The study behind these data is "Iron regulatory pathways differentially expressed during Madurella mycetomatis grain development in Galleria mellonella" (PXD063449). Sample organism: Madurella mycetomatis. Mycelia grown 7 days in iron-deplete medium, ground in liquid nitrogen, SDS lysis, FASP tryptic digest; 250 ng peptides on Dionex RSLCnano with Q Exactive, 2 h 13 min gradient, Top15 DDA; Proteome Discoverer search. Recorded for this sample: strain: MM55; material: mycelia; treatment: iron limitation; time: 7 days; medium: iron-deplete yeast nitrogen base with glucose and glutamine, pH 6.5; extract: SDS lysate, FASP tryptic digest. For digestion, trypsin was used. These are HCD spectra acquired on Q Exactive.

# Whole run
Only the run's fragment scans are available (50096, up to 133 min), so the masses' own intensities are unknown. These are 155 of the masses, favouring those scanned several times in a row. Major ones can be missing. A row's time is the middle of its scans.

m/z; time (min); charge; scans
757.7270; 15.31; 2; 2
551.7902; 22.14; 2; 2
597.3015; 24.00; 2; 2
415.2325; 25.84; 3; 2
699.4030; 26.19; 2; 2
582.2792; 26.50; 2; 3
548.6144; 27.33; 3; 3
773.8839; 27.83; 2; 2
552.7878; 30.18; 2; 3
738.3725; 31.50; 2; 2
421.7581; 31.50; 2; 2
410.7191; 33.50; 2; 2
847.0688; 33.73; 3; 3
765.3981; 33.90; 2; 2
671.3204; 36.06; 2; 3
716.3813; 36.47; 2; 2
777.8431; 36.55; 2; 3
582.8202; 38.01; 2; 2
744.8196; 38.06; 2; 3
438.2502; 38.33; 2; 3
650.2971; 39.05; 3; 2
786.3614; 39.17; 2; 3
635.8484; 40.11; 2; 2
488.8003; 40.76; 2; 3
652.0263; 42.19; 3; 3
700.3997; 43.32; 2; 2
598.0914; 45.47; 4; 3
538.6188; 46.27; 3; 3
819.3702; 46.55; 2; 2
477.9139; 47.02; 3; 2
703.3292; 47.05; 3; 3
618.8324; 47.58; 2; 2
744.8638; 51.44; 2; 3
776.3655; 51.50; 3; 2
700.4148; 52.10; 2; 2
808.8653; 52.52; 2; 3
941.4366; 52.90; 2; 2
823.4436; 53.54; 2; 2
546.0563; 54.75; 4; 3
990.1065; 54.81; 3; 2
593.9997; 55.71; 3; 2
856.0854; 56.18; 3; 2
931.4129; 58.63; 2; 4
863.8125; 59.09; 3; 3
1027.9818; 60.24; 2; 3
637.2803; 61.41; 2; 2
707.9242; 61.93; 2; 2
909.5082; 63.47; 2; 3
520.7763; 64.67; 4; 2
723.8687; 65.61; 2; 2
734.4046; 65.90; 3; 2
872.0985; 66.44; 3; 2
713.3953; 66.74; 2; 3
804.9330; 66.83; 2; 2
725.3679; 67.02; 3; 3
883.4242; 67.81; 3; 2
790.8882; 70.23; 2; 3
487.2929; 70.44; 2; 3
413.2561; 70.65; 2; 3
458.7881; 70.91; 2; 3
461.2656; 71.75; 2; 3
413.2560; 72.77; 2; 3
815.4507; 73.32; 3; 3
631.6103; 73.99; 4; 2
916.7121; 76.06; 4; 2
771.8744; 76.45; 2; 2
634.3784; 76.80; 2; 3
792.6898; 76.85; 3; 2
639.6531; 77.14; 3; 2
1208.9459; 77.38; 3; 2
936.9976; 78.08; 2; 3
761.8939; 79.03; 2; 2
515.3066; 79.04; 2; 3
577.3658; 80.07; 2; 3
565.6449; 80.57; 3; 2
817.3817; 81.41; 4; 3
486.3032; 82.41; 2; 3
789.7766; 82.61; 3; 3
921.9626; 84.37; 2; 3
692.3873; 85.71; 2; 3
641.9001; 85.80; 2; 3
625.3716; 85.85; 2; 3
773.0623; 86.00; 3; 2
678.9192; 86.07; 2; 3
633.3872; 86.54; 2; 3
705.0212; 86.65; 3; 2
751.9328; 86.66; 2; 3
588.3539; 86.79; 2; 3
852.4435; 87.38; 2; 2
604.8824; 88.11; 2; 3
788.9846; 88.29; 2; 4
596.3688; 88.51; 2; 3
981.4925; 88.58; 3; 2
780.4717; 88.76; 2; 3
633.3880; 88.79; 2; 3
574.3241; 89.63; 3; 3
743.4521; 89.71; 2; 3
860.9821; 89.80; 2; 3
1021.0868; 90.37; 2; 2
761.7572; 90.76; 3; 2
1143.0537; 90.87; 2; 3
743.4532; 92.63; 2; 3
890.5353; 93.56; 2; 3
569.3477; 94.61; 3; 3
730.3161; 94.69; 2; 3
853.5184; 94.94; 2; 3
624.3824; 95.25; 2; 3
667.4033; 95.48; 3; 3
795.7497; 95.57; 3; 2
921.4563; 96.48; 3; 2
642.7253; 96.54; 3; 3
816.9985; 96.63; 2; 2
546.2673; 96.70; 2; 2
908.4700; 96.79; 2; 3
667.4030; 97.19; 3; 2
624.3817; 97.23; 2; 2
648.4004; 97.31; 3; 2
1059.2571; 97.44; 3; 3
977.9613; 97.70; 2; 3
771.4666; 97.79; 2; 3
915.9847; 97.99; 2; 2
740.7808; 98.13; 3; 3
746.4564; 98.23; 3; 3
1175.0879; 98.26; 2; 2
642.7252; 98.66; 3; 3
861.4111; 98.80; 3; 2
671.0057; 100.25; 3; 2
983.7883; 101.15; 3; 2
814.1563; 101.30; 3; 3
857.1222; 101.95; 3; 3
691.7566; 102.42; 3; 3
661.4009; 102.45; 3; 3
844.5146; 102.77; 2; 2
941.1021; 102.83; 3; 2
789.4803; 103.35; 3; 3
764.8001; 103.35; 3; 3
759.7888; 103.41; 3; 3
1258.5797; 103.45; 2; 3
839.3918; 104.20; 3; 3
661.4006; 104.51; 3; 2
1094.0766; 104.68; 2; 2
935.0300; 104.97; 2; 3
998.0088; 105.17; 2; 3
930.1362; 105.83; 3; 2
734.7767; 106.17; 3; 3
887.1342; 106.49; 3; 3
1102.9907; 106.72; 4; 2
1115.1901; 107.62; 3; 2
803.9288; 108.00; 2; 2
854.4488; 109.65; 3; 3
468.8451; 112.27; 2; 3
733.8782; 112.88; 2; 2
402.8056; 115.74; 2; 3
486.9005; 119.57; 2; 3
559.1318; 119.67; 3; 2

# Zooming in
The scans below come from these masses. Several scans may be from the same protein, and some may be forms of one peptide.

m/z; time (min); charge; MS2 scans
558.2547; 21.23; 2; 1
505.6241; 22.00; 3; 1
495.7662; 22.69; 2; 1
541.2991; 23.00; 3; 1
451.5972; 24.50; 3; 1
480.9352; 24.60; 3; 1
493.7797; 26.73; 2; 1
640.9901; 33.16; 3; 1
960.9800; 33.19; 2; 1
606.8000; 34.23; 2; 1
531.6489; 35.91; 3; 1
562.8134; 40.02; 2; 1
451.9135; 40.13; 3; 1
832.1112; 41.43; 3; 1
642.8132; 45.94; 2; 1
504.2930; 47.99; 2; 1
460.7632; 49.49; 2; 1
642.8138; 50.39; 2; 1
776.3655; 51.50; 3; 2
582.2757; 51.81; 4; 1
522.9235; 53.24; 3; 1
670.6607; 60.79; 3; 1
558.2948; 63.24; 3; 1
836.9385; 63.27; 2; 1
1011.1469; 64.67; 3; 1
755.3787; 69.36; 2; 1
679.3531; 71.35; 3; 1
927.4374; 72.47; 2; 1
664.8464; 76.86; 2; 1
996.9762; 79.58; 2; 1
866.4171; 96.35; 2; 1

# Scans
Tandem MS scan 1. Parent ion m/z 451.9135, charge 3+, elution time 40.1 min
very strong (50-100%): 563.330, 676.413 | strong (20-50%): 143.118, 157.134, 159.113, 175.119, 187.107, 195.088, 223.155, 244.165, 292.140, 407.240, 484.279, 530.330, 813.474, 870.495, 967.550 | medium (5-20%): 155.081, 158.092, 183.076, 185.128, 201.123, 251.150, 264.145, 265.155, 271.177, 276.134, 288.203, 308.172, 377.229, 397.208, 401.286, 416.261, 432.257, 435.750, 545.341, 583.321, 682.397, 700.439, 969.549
Candidate: IASDPGHIFQIR, probability 0.99
Fragment matches: PG internal at 155.08; a2 at 157.13; y1-NH3 at 158.09; y1 at 175.12; b2 at 185.13; GH internal at 195.09; HI-CO internal at 223.16; a3 at 244.17; HI internal at 251.15; y2-NH3 at 271.18; FQ internal at 276.13; y2 at 288.20; PGH internal at 292.14; GHI internal at 308.17; y6^2+ at 407.24; y3 at 416.26; y7^2+ at 435.75; y8^2+ at 484.28; y4 at 563.33; y5 at 676.41; y6 at 813.47; y7 at 870.50; y8 at 967.55

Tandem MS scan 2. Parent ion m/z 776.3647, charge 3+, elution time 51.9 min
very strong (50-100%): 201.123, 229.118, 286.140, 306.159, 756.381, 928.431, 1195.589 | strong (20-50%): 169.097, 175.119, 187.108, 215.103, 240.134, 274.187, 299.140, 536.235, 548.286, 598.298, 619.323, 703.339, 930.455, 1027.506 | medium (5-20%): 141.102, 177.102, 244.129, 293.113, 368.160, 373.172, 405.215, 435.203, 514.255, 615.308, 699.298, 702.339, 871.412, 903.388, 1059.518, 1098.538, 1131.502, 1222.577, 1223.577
Candidate: DLGFYYEKDPAVGDHALEMR as its M+1 isotope, probability 0.99
Fragment matches: PA-CO internal at 141.10; PA internal at 169.10; y1 at 175.12; a2 at 201.12; b2 at 229.12; KD internal at 244.13; b3 at 286.14; YE internal at 293.11; y2 at 306.16; GFY internal at 368.16; EKD internal at 373.17; y3 at 435.20; y9^2+ at 514.26; YEKD internal at 536.24; y4 at 548.29; y11^2+ at 598.30; y5 at 619.32; y6 at 756.38; y7 at 871.41; y8 at 928.43; y9 at 1027.51; y10 at 1098.54; b9 at 1131.50; y11 at 1195.59

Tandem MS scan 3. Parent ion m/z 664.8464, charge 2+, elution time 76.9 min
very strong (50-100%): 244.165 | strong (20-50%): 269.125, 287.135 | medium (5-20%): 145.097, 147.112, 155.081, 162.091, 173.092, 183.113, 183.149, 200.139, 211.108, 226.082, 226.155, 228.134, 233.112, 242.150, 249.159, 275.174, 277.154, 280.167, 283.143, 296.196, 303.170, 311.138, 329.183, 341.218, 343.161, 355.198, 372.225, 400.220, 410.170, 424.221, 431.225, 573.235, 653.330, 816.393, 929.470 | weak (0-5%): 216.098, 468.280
Candidate: ATNLLYFFDPK, probability 0.99
Fragment matches: a2 at 145.10; y1 at 147.11; b2-H2O at 155.08; b2 at 173.09; NL-CO internal at 200.14; TN internal at 216.10; y2-H2O at 226.16; NL internal at 228.13; y2 at 244.17; LY-CO internal at 249.16; b3-H2O at 269.13; LY internal at 277.15; YF-CO internal at 283.14; b3 at 287.14; YF internal at 311.14; TNL internal at 329.18; NLL internal at 341.22; a4 at 372.23; b4 at 400.22; FFD internal at 410.17; LYF internal at 424.22; YFFD internal at 573.24; y5 at 653.33; y6 at 816.39; y7 at 929.47

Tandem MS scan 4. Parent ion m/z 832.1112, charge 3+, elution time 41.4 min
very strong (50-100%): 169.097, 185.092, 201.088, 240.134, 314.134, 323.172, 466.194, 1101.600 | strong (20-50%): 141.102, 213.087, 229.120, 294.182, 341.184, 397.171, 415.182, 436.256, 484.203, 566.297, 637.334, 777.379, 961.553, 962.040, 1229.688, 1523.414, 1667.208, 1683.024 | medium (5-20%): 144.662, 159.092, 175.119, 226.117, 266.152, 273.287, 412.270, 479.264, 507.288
Candidate: (ac)-AAETSAPAAPAATIKPVKPDEAAFK, probability 0.90
Fragment matches: b2 at 185.09; APA internal at 240.13; y2 at 294.18; b3 at 314.13; KPD internal at 341.18; b4-H2O at 397.17; b4 at 415.18; y4 at 436.26; PAAPAA internal at 479.26; b5-H2O at 484.20; y7 at 777.38; y19^2+ at 961.55; y10 at 1101.60; y11 at 1229.69

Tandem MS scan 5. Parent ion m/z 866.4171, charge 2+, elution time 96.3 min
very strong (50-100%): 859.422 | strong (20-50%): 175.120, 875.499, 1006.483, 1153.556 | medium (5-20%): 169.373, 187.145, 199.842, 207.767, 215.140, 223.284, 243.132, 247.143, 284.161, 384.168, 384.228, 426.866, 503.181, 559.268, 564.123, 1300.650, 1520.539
Candidate: STLEFFFPWC(cam)GLAR as its M+1 isotope, probability 0.90
Fragment matches: y1 at 175.12; TL-CO internal at 187.15; TL internal at 215.14; LE internal at 243.13; b3-H2O at 284.16; y5-NH3 at 559.27; y7 at 859.42; y8 at 1006.48; y9 at 1153.56; y10 at 1300.65

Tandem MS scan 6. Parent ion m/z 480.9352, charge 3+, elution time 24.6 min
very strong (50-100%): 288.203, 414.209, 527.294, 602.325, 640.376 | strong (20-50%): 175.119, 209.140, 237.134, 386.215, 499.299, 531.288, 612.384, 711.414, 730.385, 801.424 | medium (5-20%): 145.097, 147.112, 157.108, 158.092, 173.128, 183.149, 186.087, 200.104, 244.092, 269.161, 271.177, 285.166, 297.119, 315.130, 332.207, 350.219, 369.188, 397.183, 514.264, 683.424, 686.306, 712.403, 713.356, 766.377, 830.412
Candidate: RQELIAQANEIR, probability 0.99
Fragment matches: y1-H2O at 157.11; y1-NH3 at 158.09; y1 at 175.12; AN internal at 186.09; AQ internal at 200.10; NE internal at 244.09; y2-NH3 at 271.18; b2 at 285.17; y2 at 288.20; ANE-H2O internal at 297.12; ANE internal at 315.13; a3 at 386.22; b3-NH3 at 397.18; b3 at 414.21; a4 at 499.30; y4-NH3 at 514.26; b4 at 527.29; y4 at 531.29; y5 at 602.33; a5 at 612.38; b5 at 640.38; a6 at 683.42; b6 at 711.41; y6-NH3 at 713.36; y6 at 730.39; y7 at 801.42

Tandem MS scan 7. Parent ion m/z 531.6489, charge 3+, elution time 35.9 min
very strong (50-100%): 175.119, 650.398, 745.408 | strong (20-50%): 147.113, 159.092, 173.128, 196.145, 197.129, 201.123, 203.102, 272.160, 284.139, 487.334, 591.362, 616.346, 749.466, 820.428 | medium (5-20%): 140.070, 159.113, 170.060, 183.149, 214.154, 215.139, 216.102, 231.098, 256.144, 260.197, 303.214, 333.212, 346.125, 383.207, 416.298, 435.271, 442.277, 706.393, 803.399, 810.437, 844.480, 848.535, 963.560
Candidate: KTVTSLDVVYALKR, probability 0.99
Fragment matches: y1 at 175.12; y2 at 303.21; y3 at 416.30; y4 at 487.33; y5 at 650.40; b7 at 745.41; y6 at 749.47; b8 at 844.48; y7 at 848.54; y8 at 963.56

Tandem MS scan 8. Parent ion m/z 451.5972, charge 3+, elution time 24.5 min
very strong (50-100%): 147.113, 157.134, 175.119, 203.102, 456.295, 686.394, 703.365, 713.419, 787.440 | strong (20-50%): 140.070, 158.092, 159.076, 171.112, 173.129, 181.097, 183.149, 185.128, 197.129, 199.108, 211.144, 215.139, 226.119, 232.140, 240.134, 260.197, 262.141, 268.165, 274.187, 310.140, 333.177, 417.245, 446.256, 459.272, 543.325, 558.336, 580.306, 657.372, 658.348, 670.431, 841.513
Candidate: LAPTEKGPLLADK, probability 0.99
Fragment matches: y1 at 147.11; a2 at 157.13; b2 at 185.13; y2 at 262.14; GPL internal at 268.17; y3 at 333.18; y4 at 446.26; y7 at 713.42; y8 at 841.51

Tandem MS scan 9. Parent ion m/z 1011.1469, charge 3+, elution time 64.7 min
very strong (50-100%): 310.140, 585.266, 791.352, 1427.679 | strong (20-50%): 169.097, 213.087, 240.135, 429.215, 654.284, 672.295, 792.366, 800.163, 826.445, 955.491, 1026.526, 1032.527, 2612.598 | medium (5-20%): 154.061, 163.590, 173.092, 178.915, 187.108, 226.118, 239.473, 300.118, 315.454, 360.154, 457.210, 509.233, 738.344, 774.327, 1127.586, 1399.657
Candidate: IGLYIEHEATN(deam)GQPAATESVASPPDFQST, probability 0.55
Fragment matches: PAA internal at 240.14; PPD internal at 310.14; PDF internal at 360.15; PPDF internal at 457.21; IEHE internal at 509.23; PPDFQ internal at 585.27; PPDFQS internal at 672.30; y7-NH3 at 774.33; y7 at 791.35; b7 at 826.45; b8 at 955.49; b9 at 1026.53; b13 at 1427.68

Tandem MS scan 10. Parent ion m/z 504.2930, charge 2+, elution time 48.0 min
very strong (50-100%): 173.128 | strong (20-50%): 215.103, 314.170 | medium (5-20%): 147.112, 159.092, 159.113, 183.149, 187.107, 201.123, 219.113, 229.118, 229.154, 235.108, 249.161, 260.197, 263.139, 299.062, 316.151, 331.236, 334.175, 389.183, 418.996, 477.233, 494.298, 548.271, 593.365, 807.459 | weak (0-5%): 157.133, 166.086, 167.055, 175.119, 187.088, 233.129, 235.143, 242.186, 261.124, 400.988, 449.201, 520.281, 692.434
Candidate: SLDVVYALK, probability 0.99
Fragment matches: y1 at 147.11; a2 at 173.13; DV-CO internal at 187.11; b2 at 201.12; DV internal at 215.10; LD internal at 229.12; YA internal at 235.11; VY-CO internal at 235.14; y2-H2O at 242.19; y2 at 260.20; VY internal at 263.14; DVV internal at 314.17; b3 at 316.15; y3 at 331.24; VYA internal at 334.18; DVVY internal at 477.23; y4 at 494.30; y5 at 593.37; y6 at 692.43; y7 at 807.46

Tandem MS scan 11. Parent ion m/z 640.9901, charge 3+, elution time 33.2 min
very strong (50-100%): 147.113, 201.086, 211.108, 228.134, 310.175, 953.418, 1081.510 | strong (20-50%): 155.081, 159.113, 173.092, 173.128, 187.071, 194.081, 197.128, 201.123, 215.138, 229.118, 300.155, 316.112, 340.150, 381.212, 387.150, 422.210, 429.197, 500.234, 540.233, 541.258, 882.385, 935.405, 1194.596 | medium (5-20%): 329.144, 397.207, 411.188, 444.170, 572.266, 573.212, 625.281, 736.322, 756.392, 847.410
Candidate: VQAEIDAIKAEQDEAYK, probability 0.99
Fragment matches: y1 at 147.11; AE-CO internal at 173.09; DA internal at 187.07; AE internal at 201.09; ID-CO internal at 201.12; b2-NH3 at 211.11; b2 at 228.13; ID internal at 229.12; IDA internal at 300.16; y2 at 310.18; DEA internal at 316.11; QAE internal at 329.14; y3 at 381.21; b4-NH3 at 411.19; AEID internal at 429.20; AEQD internal at 444.17; y9^2+ at 541.26; y5 at 625.28; y15^2+ at 847.41; y7 at 882.39; y8-H2O at 935.41; y8 at 953.42; y9 at 1081.51; y10 at 1194.60

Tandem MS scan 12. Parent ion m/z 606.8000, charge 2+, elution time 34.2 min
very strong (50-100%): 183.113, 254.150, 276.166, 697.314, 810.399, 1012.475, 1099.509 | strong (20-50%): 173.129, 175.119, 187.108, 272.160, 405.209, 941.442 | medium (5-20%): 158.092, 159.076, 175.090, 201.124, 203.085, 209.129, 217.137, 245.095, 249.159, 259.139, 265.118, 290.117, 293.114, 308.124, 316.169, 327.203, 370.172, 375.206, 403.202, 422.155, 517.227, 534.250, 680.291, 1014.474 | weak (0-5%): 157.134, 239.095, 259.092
Candidate: ISAMIYEETR, probability 0.99
Fragment matches: y1-NH3 at 158.09; SA internal at 159.08; a2 at 173.13; AM-CO internal at 175.09; y1 at 175.12; b2-H2O at 183.11; b2 at 201.12; AM internal at 203.09; b3-H2O at 254.15; EE internal at 259.09; y2-NH3 at 259.14; YE-CO internal at 265.12; b3 at 272.16; y2 at 276.17; SAM internal at 290.12; YE internal at 293.11; AMI internal at 316.17; a4 at 375.21; b4 at 403.20; y3 at 405.21; YEE internal at 422.16; y4-NH3 at 517.23; y4 at 534.25; y5-NH3 at 680.29; y5 at 697.31; y6 at 810.40; y7 at 941.44; y8 at 1012.48; y9 at 1099.51

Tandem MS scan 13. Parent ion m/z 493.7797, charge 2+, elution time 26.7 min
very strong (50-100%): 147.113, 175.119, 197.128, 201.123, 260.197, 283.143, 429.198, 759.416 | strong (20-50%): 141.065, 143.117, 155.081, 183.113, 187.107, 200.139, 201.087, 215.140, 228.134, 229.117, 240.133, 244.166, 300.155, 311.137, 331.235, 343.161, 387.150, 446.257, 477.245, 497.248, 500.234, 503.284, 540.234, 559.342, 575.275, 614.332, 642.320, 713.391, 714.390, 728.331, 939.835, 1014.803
Against scan 11, this peptide measures about 934.40 Da lighter. Shared peaks include scan 11's b2 and y1. Shifted by that mass: that scan's y10 to 260.20 (y2 here).
Candidate: VQAEIDAIK, probability 0.95
Fragment matches: y1 at 147.11; a2 at 200.14; b2 at 228.13; y2 at 260.20; IDA internal at 300.16; y3 at 331.24; AEID internal at 429.20; y4 at 446.26; y5 at 559.34; y7 at 759.42

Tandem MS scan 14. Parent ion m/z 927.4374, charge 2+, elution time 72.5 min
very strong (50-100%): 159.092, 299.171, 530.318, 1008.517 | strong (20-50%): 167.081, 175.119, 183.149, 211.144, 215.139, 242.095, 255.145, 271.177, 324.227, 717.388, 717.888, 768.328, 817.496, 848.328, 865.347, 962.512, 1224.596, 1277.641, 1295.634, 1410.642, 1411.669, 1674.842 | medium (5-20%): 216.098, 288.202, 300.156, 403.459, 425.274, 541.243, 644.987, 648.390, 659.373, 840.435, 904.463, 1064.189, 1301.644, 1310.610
Candidate: QMLADASEPAFFEELR, probability 0.90
Fragment matches: y1 at 175.12; b2-H2O at 242.10; y2-NH3 at 271.18; y2 at 288.20; LAD internal at 300.16; b5-H2O at 541.24; y6 at 840.44; y8 at 1008.52; y10 at 1224.60; y11-H2O at 1277.64; y11 at 1295.63; y12 at 1410.64

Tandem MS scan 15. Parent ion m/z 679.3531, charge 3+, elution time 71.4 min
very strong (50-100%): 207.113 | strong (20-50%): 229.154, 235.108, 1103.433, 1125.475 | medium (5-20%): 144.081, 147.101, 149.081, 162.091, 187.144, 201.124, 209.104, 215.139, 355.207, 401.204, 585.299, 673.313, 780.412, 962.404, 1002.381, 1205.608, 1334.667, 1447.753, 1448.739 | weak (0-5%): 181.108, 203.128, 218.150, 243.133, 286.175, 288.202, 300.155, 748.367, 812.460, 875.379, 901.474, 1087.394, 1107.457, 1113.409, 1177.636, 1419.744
Candidate: SFLEGVIRDAVTYTEHAK, probability 0.90
Fragment matches: y2-NH3 at 201.12; a2 at 207.11; y2 at 218.15; b2 at 235.11; LEG internal at 300.16; y3 at 355.21; y5 at 585.30; y6 at 748.37; y14^2+ at 780.41; y16^2+ at 901.47

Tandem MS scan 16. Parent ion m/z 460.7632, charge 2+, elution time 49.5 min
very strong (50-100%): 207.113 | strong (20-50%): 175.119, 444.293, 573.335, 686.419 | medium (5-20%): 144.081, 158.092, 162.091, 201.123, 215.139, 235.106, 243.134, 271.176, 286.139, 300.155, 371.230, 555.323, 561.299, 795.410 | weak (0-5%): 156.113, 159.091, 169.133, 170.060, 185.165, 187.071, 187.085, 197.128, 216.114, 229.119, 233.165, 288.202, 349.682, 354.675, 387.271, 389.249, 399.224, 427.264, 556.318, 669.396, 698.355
Candidate: SFLEGVIR, probability 0.99
Fragment matches: y1-NH3 at 158.09; y1 at 175.12; EG internal at 187.07; a2 at 207.11; LE-CO internal at 215.14; b2 at 235.11; LE internal at 243.13; y2-NH3 at 271.18; EGV internal at 286.14; y2 at 288.20; LEG internal at 300.16; y3 at 387.27; LEGV internal at 399.22; y4-NH3 at 427.26; y4 at 444.29; y5-H2O at 555.32; y5 at 573.34; y6-NH3 at 669.40; y6 at 686.42
Likely co-fragmented peptide: GWDLLPHGDTIR, 3+, precursor 460.57. Ions: y3 at 389.25; y5 at 561.30; y6 at 698.36; y7 at 795.41

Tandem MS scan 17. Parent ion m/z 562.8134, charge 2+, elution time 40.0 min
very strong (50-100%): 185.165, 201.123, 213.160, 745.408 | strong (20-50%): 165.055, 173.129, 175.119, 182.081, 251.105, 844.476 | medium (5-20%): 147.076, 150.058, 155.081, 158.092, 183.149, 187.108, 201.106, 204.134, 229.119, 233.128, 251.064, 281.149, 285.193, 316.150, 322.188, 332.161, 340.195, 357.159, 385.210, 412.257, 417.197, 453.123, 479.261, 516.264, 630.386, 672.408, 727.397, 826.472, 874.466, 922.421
Against scan 7, this peptide measures about 468.31 Da lighter. Recurring here: scan 7's b7 and b8. Shifted by that mass: scan 7's y5 to 182.08 (y1 here), y6 to 281.15 (y2 here).
Candidate: KTVTSLDVVY, probability 0.85
Fragment matches: y1 at 182.08; y2 at 281.15; SLD internal at 316.15; b4-H2O at 412.26; TSLD internal at 417.20; b6 at 630.39; b7-H2O at 727.40; b7 at 745.41; b8-H2O at 826.47; b8 at 844.48

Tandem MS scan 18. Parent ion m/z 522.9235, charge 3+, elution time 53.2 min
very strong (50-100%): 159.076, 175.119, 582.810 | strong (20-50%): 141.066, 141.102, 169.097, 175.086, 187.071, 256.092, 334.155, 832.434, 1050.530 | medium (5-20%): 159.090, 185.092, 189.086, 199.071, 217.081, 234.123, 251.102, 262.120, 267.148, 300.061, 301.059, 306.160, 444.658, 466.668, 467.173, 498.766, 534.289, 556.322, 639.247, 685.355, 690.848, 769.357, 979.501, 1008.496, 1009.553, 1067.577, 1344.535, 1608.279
Candidate: DASEPAFFEELRR, probability 0.90
Fragment matches: PA-CO internal at 141.10; a2 at 159.08; PA internal at 169.10; y1 at 175.12; b2 at 187.07; SE-CO internal at 189.09; SE-H2O internal at 199.07; SE internal at 217.08; b3-H2O at 256.09; y7^2+ at 498.77; y8^2+ at 534.29; y4-NH3 at 556.32; y9^2+ at 582.81; y5-NH3 at 685.36; y11^2+ at 690.85; y6-NH3 at 832.43; y7-NH3 at 979.50; y8-NH3 at 1050.53; y8 at 1067.58

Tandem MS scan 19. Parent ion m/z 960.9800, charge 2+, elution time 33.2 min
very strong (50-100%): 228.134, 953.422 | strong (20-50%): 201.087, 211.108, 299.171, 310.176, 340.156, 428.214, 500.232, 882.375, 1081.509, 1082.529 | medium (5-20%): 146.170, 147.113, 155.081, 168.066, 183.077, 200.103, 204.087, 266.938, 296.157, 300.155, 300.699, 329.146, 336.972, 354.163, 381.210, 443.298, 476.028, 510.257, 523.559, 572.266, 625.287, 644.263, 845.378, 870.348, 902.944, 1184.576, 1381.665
Same neutral mass as scan 11, at another charge and at about the same time. Shared peaks include that scan's b2, y1, y2, y3, y5, y7, y8 and y9.
Candidate: VQAEIDAIKAEQDEAYK, probability 0.99
Fragment matches: y1 at 147.11; AE-H2O internal at 183.08; QA internal at 200.10; AE internal at 201.09; b2-NH3 at 211.11; b2 at 228.13; b3 at 299.17; IDA internal at 300.16; y2 at 310.18; QAE internal at 329.15; y3 at 381.21; b4 at 428.21; y4 at 510.26; y5 at 625.29; y7 at 882.38; y16-NH3^2+ at 902.94; y8 at 953.42; y9 at 1081.51

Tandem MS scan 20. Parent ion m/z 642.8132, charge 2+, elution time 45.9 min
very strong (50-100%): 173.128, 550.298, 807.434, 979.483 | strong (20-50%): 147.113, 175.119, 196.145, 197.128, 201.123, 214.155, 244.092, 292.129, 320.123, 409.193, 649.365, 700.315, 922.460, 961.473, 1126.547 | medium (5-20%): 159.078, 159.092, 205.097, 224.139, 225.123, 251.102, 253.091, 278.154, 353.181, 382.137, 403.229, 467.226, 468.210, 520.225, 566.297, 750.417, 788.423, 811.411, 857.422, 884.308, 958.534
Candidate: no peptide assigned

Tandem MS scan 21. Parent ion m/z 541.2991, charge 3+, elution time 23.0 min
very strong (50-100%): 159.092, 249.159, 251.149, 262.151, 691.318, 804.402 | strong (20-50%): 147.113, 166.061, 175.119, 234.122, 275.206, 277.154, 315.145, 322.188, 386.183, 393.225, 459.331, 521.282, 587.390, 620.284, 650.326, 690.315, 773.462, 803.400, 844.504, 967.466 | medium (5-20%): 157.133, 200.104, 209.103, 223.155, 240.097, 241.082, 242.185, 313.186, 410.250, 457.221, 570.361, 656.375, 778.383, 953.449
Candidate: LHAAQEQAWQALKK, probability 0.99
Fragment matches: y1 at 147.11; imm. W at 159.09; a2 at 223.16; b2 at 251.15; y2 at 275.21; QAL internal at 313.19; b3 at 322.19; QAW internal at 386.18; b4 at 393.23; AWQA internal at 457.22; y4 at 459.33; b5 at 521.28; y5-NH3 at 570.36; y5 at 587.39; b6 at 650.33; y6 at 773.46; b7 at 778.38; y7 at 844.50

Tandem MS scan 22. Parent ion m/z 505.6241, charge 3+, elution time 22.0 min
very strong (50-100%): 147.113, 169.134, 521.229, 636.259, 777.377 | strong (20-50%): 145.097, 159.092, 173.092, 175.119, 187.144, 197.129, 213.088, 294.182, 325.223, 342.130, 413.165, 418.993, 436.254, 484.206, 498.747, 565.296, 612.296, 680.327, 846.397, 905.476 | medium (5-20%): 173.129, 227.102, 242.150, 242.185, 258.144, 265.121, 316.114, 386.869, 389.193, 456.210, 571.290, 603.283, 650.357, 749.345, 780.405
Relative to scan 4, the neutral mass is about 979.46 Da lighter. The peaks in common include that scan's y2, y4 and y7.
Candidate: ATIKPVKPDEAAFK, probability 0.99
Fragment matches: a2 at 145.10; y1 at 147.11; b2 at 173.09; y2 at 294.18; DEA internal at 316.11; KPV internal at 325.22; PDE internal at 342.13; y7^2+ at 389.19; PDEA internal at 413.17; y4 at 436.25; PDEAA internal at 484.21; y5 at 565.30; y6 at 680.33; y7 at 777.38; y8 at 905.48

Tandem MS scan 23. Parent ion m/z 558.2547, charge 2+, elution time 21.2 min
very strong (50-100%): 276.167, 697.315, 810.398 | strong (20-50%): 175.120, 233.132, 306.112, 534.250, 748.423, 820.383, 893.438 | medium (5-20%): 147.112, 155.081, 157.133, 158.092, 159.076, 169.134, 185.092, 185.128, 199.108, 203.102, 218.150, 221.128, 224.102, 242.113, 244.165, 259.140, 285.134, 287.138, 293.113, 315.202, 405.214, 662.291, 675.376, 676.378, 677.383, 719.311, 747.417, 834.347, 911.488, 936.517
Compared with scan 12, this peptide measures about 97.09 Da lighter. Shared peaks include that scan's y1, y2, y3, y4, y5 and y6. Shifted by that mass: scan 12's b4 to 306.11 (b3 here).
Candidate: SAM(ox)IYEETR, probability 0.99
Fragment matches: y1-NH3 at 158.09; b2 at 159.08; y1 at 175.12; b3-CH4SO at 242.11; y2-NH3 at 259.14; y2 at 276.17; YE internal at 293.11; b3 at 306.11; y3 at 405.21; y4 at 534.25; y5 at 697.32; y6 at 810.40; y7-CH4SO at 893.44

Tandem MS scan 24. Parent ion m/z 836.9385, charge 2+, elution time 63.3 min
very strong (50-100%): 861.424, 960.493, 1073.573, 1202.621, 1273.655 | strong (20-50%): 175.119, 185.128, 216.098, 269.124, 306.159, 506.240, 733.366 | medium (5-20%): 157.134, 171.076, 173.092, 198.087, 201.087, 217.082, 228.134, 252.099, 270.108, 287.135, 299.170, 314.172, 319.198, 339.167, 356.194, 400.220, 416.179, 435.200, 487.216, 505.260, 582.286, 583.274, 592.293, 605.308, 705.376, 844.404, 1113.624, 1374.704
Candidate: LANTAEIVQQVAEMR, probability 0.99
Fragment matches: a2 at 157.13; TA internal at 173.09; y1 at 175.12; b2 at 185.13; NT-H2O internal at 198.09; NT internal at 216.10; VQ internal at 228.13; ANT-H2O internal at 269.12; ANT internal at 287.14; b3 at 299.17; y2 at 306.16; VQQ internal at 356.19; b4 at 400.22; NTAE internal at 416.18; y3 at 435.20; y4 at 506.24; b6-H2O at 582.29; b6-NH3 at 583.27; y5 at 605.31; y6 at 733.37; y7-NH3 at 844.40; y7 at 861.42; y8 at 960.49; y9 at 1073.57; y10 at 1202.62; y11 at 1273.66; y12 at 1374.70
Likely co-fragmented peptide: AEISDVGNAVTDGADC(cam)VMLSGETAK, 3+, precursor 837.38. Ions: b2 at 201.09; b3 at 314.17; y3 at 319.20; y5 at 505.26; y6 at 592.29; y7 at 705.38

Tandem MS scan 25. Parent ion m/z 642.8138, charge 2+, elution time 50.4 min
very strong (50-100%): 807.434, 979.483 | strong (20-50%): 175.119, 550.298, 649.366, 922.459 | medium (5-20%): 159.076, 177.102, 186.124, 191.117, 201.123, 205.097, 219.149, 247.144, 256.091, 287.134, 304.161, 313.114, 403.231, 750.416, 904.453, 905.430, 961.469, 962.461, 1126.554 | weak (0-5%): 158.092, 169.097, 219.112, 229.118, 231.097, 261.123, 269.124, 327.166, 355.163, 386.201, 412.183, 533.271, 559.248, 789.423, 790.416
Candidate: GTVFGAYDVAER, probability 0.40 / GTFVGAYDVAER, probability 0.10
The order of two neighbouring residues is in doubt.
Fragment matches, taking the likeliest candidate: y1-NH3 at 158.09; b2 at 159.08; y1 at 175.12; y2-NH3 at 287.13; y2 at 304.16; b6 at 533.27; y10 at 1126.55

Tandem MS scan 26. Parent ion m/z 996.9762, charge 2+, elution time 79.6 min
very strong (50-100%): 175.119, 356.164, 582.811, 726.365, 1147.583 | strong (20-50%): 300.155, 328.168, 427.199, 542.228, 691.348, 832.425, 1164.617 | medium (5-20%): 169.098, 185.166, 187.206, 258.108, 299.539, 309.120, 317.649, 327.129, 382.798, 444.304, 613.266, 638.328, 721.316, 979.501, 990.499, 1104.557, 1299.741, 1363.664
Compared with scan 18, this peptide measures about 426.19 Da heavier. Shared peaks include that scan's y1 and y9^2+. Shifted by that mass: scan 18's b2 to 613.27 (b6 here).
Candidate: (pyro)-QMLADASEPAFFEELRR, probability 0.90
Fragment matches: PA internal at 169.10; y1 at 175.12; ADA internal at 258.11; LAD internal at 300.16; a3 at 328.17; b3 at 356.16; b4 at 427.20; y3 at 444.30; b5 at 542.23; y9^2+ at 582.81; b6 at 613.27; y10-H2O^2+ at 638.33; PAFFEE internal at 721.32; y12^2+ at 726.37; y6-NH3 at 832.43; y7-NH3 at 979.50; y9-NH3 at 1147.58; y9 at 1164.62; y11-NH3 at 1363.66

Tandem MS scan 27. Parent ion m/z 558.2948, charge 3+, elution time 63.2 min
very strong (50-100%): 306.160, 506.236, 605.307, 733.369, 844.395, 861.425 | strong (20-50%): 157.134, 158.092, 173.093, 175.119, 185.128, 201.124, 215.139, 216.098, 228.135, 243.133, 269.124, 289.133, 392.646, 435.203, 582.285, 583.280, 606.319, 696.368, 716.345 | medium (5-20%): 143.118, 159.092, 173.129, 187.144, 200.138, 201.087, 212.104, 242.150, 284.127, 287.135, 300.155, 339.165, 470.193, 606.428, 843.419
The same neutral mass as scan 24, at another charge and at about the same time. Recurring here: scan 24's b2, y1, y2, y3, y4, y5, y6 and y7.
Candidate: LANTAEIVQQVAEMR, probability 0.99
Fragment matches: a2 at 157.13; y1-NH3 at 158.09; TA internal at 173.09; y1 at 175.12; b2 at 185.13; VQ-CO internal at 200.14; AE internal at 201.09; EI-CO internal at 215.14; NT internal at 216.10; VQ internal at 228.14; EI internal at 243.13; ANT-H2O internal at 269.12; ANT internal at 287.14; y2-NH3 at 289.13; VAE internal at 300.16; y2 at 306.16; y3 at 435.20; y4 at 506.24; b6-H2O at 582.29; y5 at 605.31; y6-NH3 at 716.35; y6 at 733.37; y7-H2O at 843.42; y7-NH3 at 844.40; y7 at 861.43

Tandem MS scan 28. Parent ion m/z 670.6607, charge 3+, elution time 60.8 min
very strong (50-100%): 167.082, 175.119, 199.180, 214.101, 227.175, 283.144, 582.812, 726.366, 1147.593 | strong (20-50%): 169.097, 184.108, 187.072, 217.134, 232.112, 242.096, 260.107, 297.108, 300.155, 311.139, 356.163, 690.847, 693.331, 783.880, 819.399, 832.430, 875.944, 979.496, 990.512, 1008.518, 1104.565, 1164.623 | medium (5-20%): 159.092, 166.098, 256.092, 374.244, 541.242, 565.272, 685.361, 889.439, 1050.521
Against scan 26, this peptide measures about 17.02 Da heavier. Shared peaks include scan 26's y1, y9, y9^2+ and y12^2+.
Candidate: QMLADASEPAFFEELRR, probability 0.90
Fragment matches: PA internal at 169.10; y1 at 175.12; AD internal at 187.07; a2 at 232.11; b2-H2O at 242.10; b2 at 260.11; LAD internal at 300.16; b3-NH3 at 356.16; b5-H2O at 541.24; y9^2+ at 582.81; y5-NH3 at 685.36; y11^2+ at 690.85; y12^2+ at 726.37; y13^2+ at 783.88; y14^2+ at 819.40; y6-NH3 at 832.43; y15^2+ at 875.94; y7-NH3 at 979.50; y9-NH3 at 1147.59; y9 at 1164.62

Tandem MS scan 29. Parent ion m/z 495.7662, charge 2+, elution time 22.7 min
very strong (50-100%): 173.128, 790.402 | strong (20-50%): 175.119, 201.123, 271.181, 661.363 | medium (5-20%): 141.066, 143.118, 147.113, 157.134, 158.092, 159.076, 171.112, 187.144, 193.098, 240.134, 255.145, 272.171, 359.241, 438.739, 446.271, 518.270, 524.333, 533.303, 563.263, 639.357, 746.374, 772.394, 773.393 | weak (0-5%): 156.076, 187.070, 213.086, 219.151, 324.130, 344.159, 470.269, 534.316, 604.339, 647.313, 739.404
Candidate: SIEGASSALR, probability 0.99
Fragment matches: AS-H2O internal at 141.07; y1-NH3 at 158.09; AS internal at 159.08; a2 at 173.13; y1 at 175.12; EG internal at 187.07; b2 at 201.12; y3 at 359.24; y4 at 446.27; y5 at 533.30; y6 at 604.34; y7 at 661.36; y8-H2O at 772.39; y8 at 790.40

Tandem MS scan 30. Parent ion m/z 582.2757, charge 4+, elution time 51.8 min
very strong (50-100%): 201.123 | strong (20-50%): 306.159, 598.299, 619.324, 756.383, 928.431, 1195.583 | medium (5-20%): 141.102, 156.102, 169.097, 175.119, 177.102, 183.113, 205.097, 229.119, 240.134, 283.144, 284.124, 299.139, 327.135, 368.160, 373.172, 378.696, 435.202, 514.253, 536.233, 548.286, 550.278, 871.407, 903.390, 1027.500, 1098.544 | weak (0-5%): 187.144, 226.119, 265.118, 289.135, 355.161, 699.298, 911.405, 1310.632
Candidate: DLGFYYEKDPAVGDHALEMR, probability 0.99
Fragment matches: PA-CO internal at 141.10; PA internal at 169.10; y1 at 175.12; GF-CO internal at 177.10; a2 at 201.12; GF internal at 205.10; b2 at 229.12; DPA internal at 284.12; y2-NH3 at 289.14; YY-CO internal at 299.14; y2 at 306.16; YY internal at 327.14; EKD-H2O internal at 355.16; GFY internal at 368.16; EKD internal at 373.17; y6^2+ at 378.70; y3 at 435.20; y9^2+ at 514.25; YEKD internal at 536.23; y4 at 548.29; y11^2+ at 598.30; y5 at 619.32; y6 at 756.38; y7 at 871.41; y8-NH3 at 911.41; y8 at 928.43; y9 at 1027.50; y10 at 1098.54; y11 at 1195.58

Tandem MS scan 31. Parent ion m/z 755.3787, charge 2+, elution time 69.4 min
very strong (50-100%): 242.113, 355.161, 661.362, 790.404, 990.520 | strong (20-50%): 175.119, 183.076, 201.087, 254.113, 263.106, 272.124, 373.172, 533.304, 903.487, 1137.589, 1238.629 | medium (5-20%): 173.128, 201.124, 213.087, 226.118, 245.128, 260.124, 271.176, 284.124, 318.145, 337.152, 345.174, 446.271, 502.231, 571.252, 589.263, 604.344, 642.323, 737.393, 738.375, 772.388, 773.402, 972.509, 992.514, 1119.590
Relative to scan 29, the neutral mass is about 519.22 Da heavier. The peaks in common include scan 29's y1, y4, y5, y6, y7 and y8.
Candidate: (ac)-ASATFSIEGASSALR, probability 0.99
Fragment matches: SI-CO internal at 173.13; y1 at 175.12; b2-H2O at 183.08; b2 at 201.09; SI internal at 201.12; SAT-H2O internal at 242.11; b3-H2O at 254.11; SAT internal at 260.12; y2-NH3 at 271.18; b3 at 272.12; a4 at 345.17; b4-H2O at 355.16; b4 at 373.17; y4 at 446.27; b5-H2O at 502.23; y5 at 533.30; b6-H2O at 589.26; y6 at 604.34; y7 at 661.36; y8-H2O at 772.39; y8 at 790.40; y9 at 903.49; y10-H2O at 972.51; y10 at 990.52; y11 at 1137.59; y12 at 1238.63

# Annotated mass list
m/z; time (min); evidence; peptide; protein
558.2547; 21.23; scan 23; SAM(ox)IYEETR; Histone H4 (A0A175VRA2)
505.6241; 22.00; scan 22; ATIKPVKPDEAAFK; Nuclear segregation protein BFR1 (A0A175WF23)
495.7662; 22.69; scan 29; SIEGASSALR; Uncharacterized protein (A0A175W0B2)
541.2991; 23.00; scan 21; LHAAQEQAWQALKK; Nuclear segregation protein BFR1 (A0A175WF23)
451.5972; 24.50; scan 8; LAPTEKGPLLADK; Nuclear segregation protein BFR1 (A0A175WF23)
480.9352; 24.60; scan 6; RQELIAQANEIR; Nuclear segregation protein BFR1 (A0A175WF23)
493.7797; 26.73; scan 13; VQAEIDAIK; Nuclear segregation protein BFR1 (A0A175WF23)
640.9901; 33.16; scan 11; VQAEIDAIKAEQDEAYK; Nuclear segregation protein BFR1 (A0A175WF23)
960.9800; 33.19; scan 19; VQAEIDAIKAEQDEAYK; Nuclear segregation protein BFR1 (A0A175WF23)
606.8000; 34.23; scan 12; ISAMIYEETR; Histone H4 (A0A175VRA2)
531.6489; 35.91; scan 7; KTVTSLDVVYALKR; Histone H4 (A0A175VRA2)
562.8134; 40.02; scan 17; KTVTSLDVVY; Histone H4 (A0A175VRA2)
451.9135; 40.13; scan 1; IASDPGHIFQIR; Uncharacterized protein (A0A175W0B2)
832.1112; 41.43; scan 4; (ac)-AAETSAPAAPAATIKPVKPDEAAFK; Nuclear segregation protein BFR1 (A0A175WF23)
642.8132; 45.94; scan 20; unknown; -
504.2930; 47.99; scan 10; SLDVVYALK; Histone H4 (A0A175VRA2)
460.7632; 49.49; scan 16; SFLEGVIR; Histone H4 (A0A175VRA2)
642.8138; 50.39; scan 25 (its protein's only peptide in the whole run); GTVFGAYDVAER (only a guess); Gylcosyl hydrolase 115 C-terminal domain-containing protein (A0A175WD81), if the peptide is right (rests on one peptide)
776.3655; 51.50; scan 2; DLGFYYEKDPAVGDHALEMR as its M+1 isotope; Uncharacterized protein (A0A175W0B2)
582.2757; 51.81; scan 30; DLGFYYEKDPAVGDHALEMR; Uncharacterized protein (A0A175W0B2)
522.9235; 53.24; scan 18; DASEPAFFEELRR; Nuclear segregation protein BFR1 (A0A175WF23)
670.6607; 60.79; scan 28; QMLADASEPAFFEELRR; Nuclear segregation protein BFR1 (A0A175WF23)
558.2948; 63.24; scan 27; LANTAEIVQQVAEMR; Uncharacterized protein (A0A175W0B2)
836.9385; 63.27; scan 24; LANTAEIVQQVAEMR; Uncharacterized protein (A0A175W0B2)
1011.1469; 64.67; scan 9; IGLYIEHEATN(deam)GQPAATESVASPPDFQST (uncertain); Uncharacterized protein (A0A175W0B2), if the peptide is right
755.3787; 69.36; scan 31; (ac)-ASATFSIEGASSALR; Uncharacterized protein (A0A175W0B2)
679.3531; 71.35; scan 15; SFLEGVIRDAVTYTEHAK; Histone H4 (A0A175VRA2)
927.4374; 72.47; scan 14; QMLADASEPAFFEELR; Nuclear segregation protein BFR1 (A0A175WF23)
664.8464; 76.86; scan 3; ATNLLYFFDPK; Nuclear segregation protein BFR1 (A0A175WF23)
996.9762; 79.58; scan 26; (pyro)-QMLADASEPAFFEELRR; Nuclear segregation protein BFR1 (A0A175WF23)
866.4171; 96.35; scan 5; STLEFFFPWC(cam)GLAR as its M+1 isotope; Uncharacterized protein (A0A175W0B2)

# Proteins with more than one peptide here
- Scans 1, 2, 5, 24, 27, 29, 30 and 31: 6 peptides of Uncharacterized protein (MMYC01_207568, A0A175W0B2). These scans cover residues 2-36, 61-74, 78-89 and 192-206 of its 238 residues. Scan 9 may belong here too.
- Scans 3, 4, 6, 8, 11, 13, 14, 18, 19, 21, 22, 26 and 28: 11 peptides of Nuclear segregation protein BFR1 (MMYC01_200997, A0A175WF23). These scans cover residues 2-26, 66-77, 200-216, 228-241 and 286-326 of its 495 residues.
- Scans 7, 10, 12, 15, 16, 17 and 23: 7 peptides of Histone H4 (MMYC01_209803, A0A175VRA2). These scans cover residues 47-56, 61-78 and 80-93 of its 103 residues.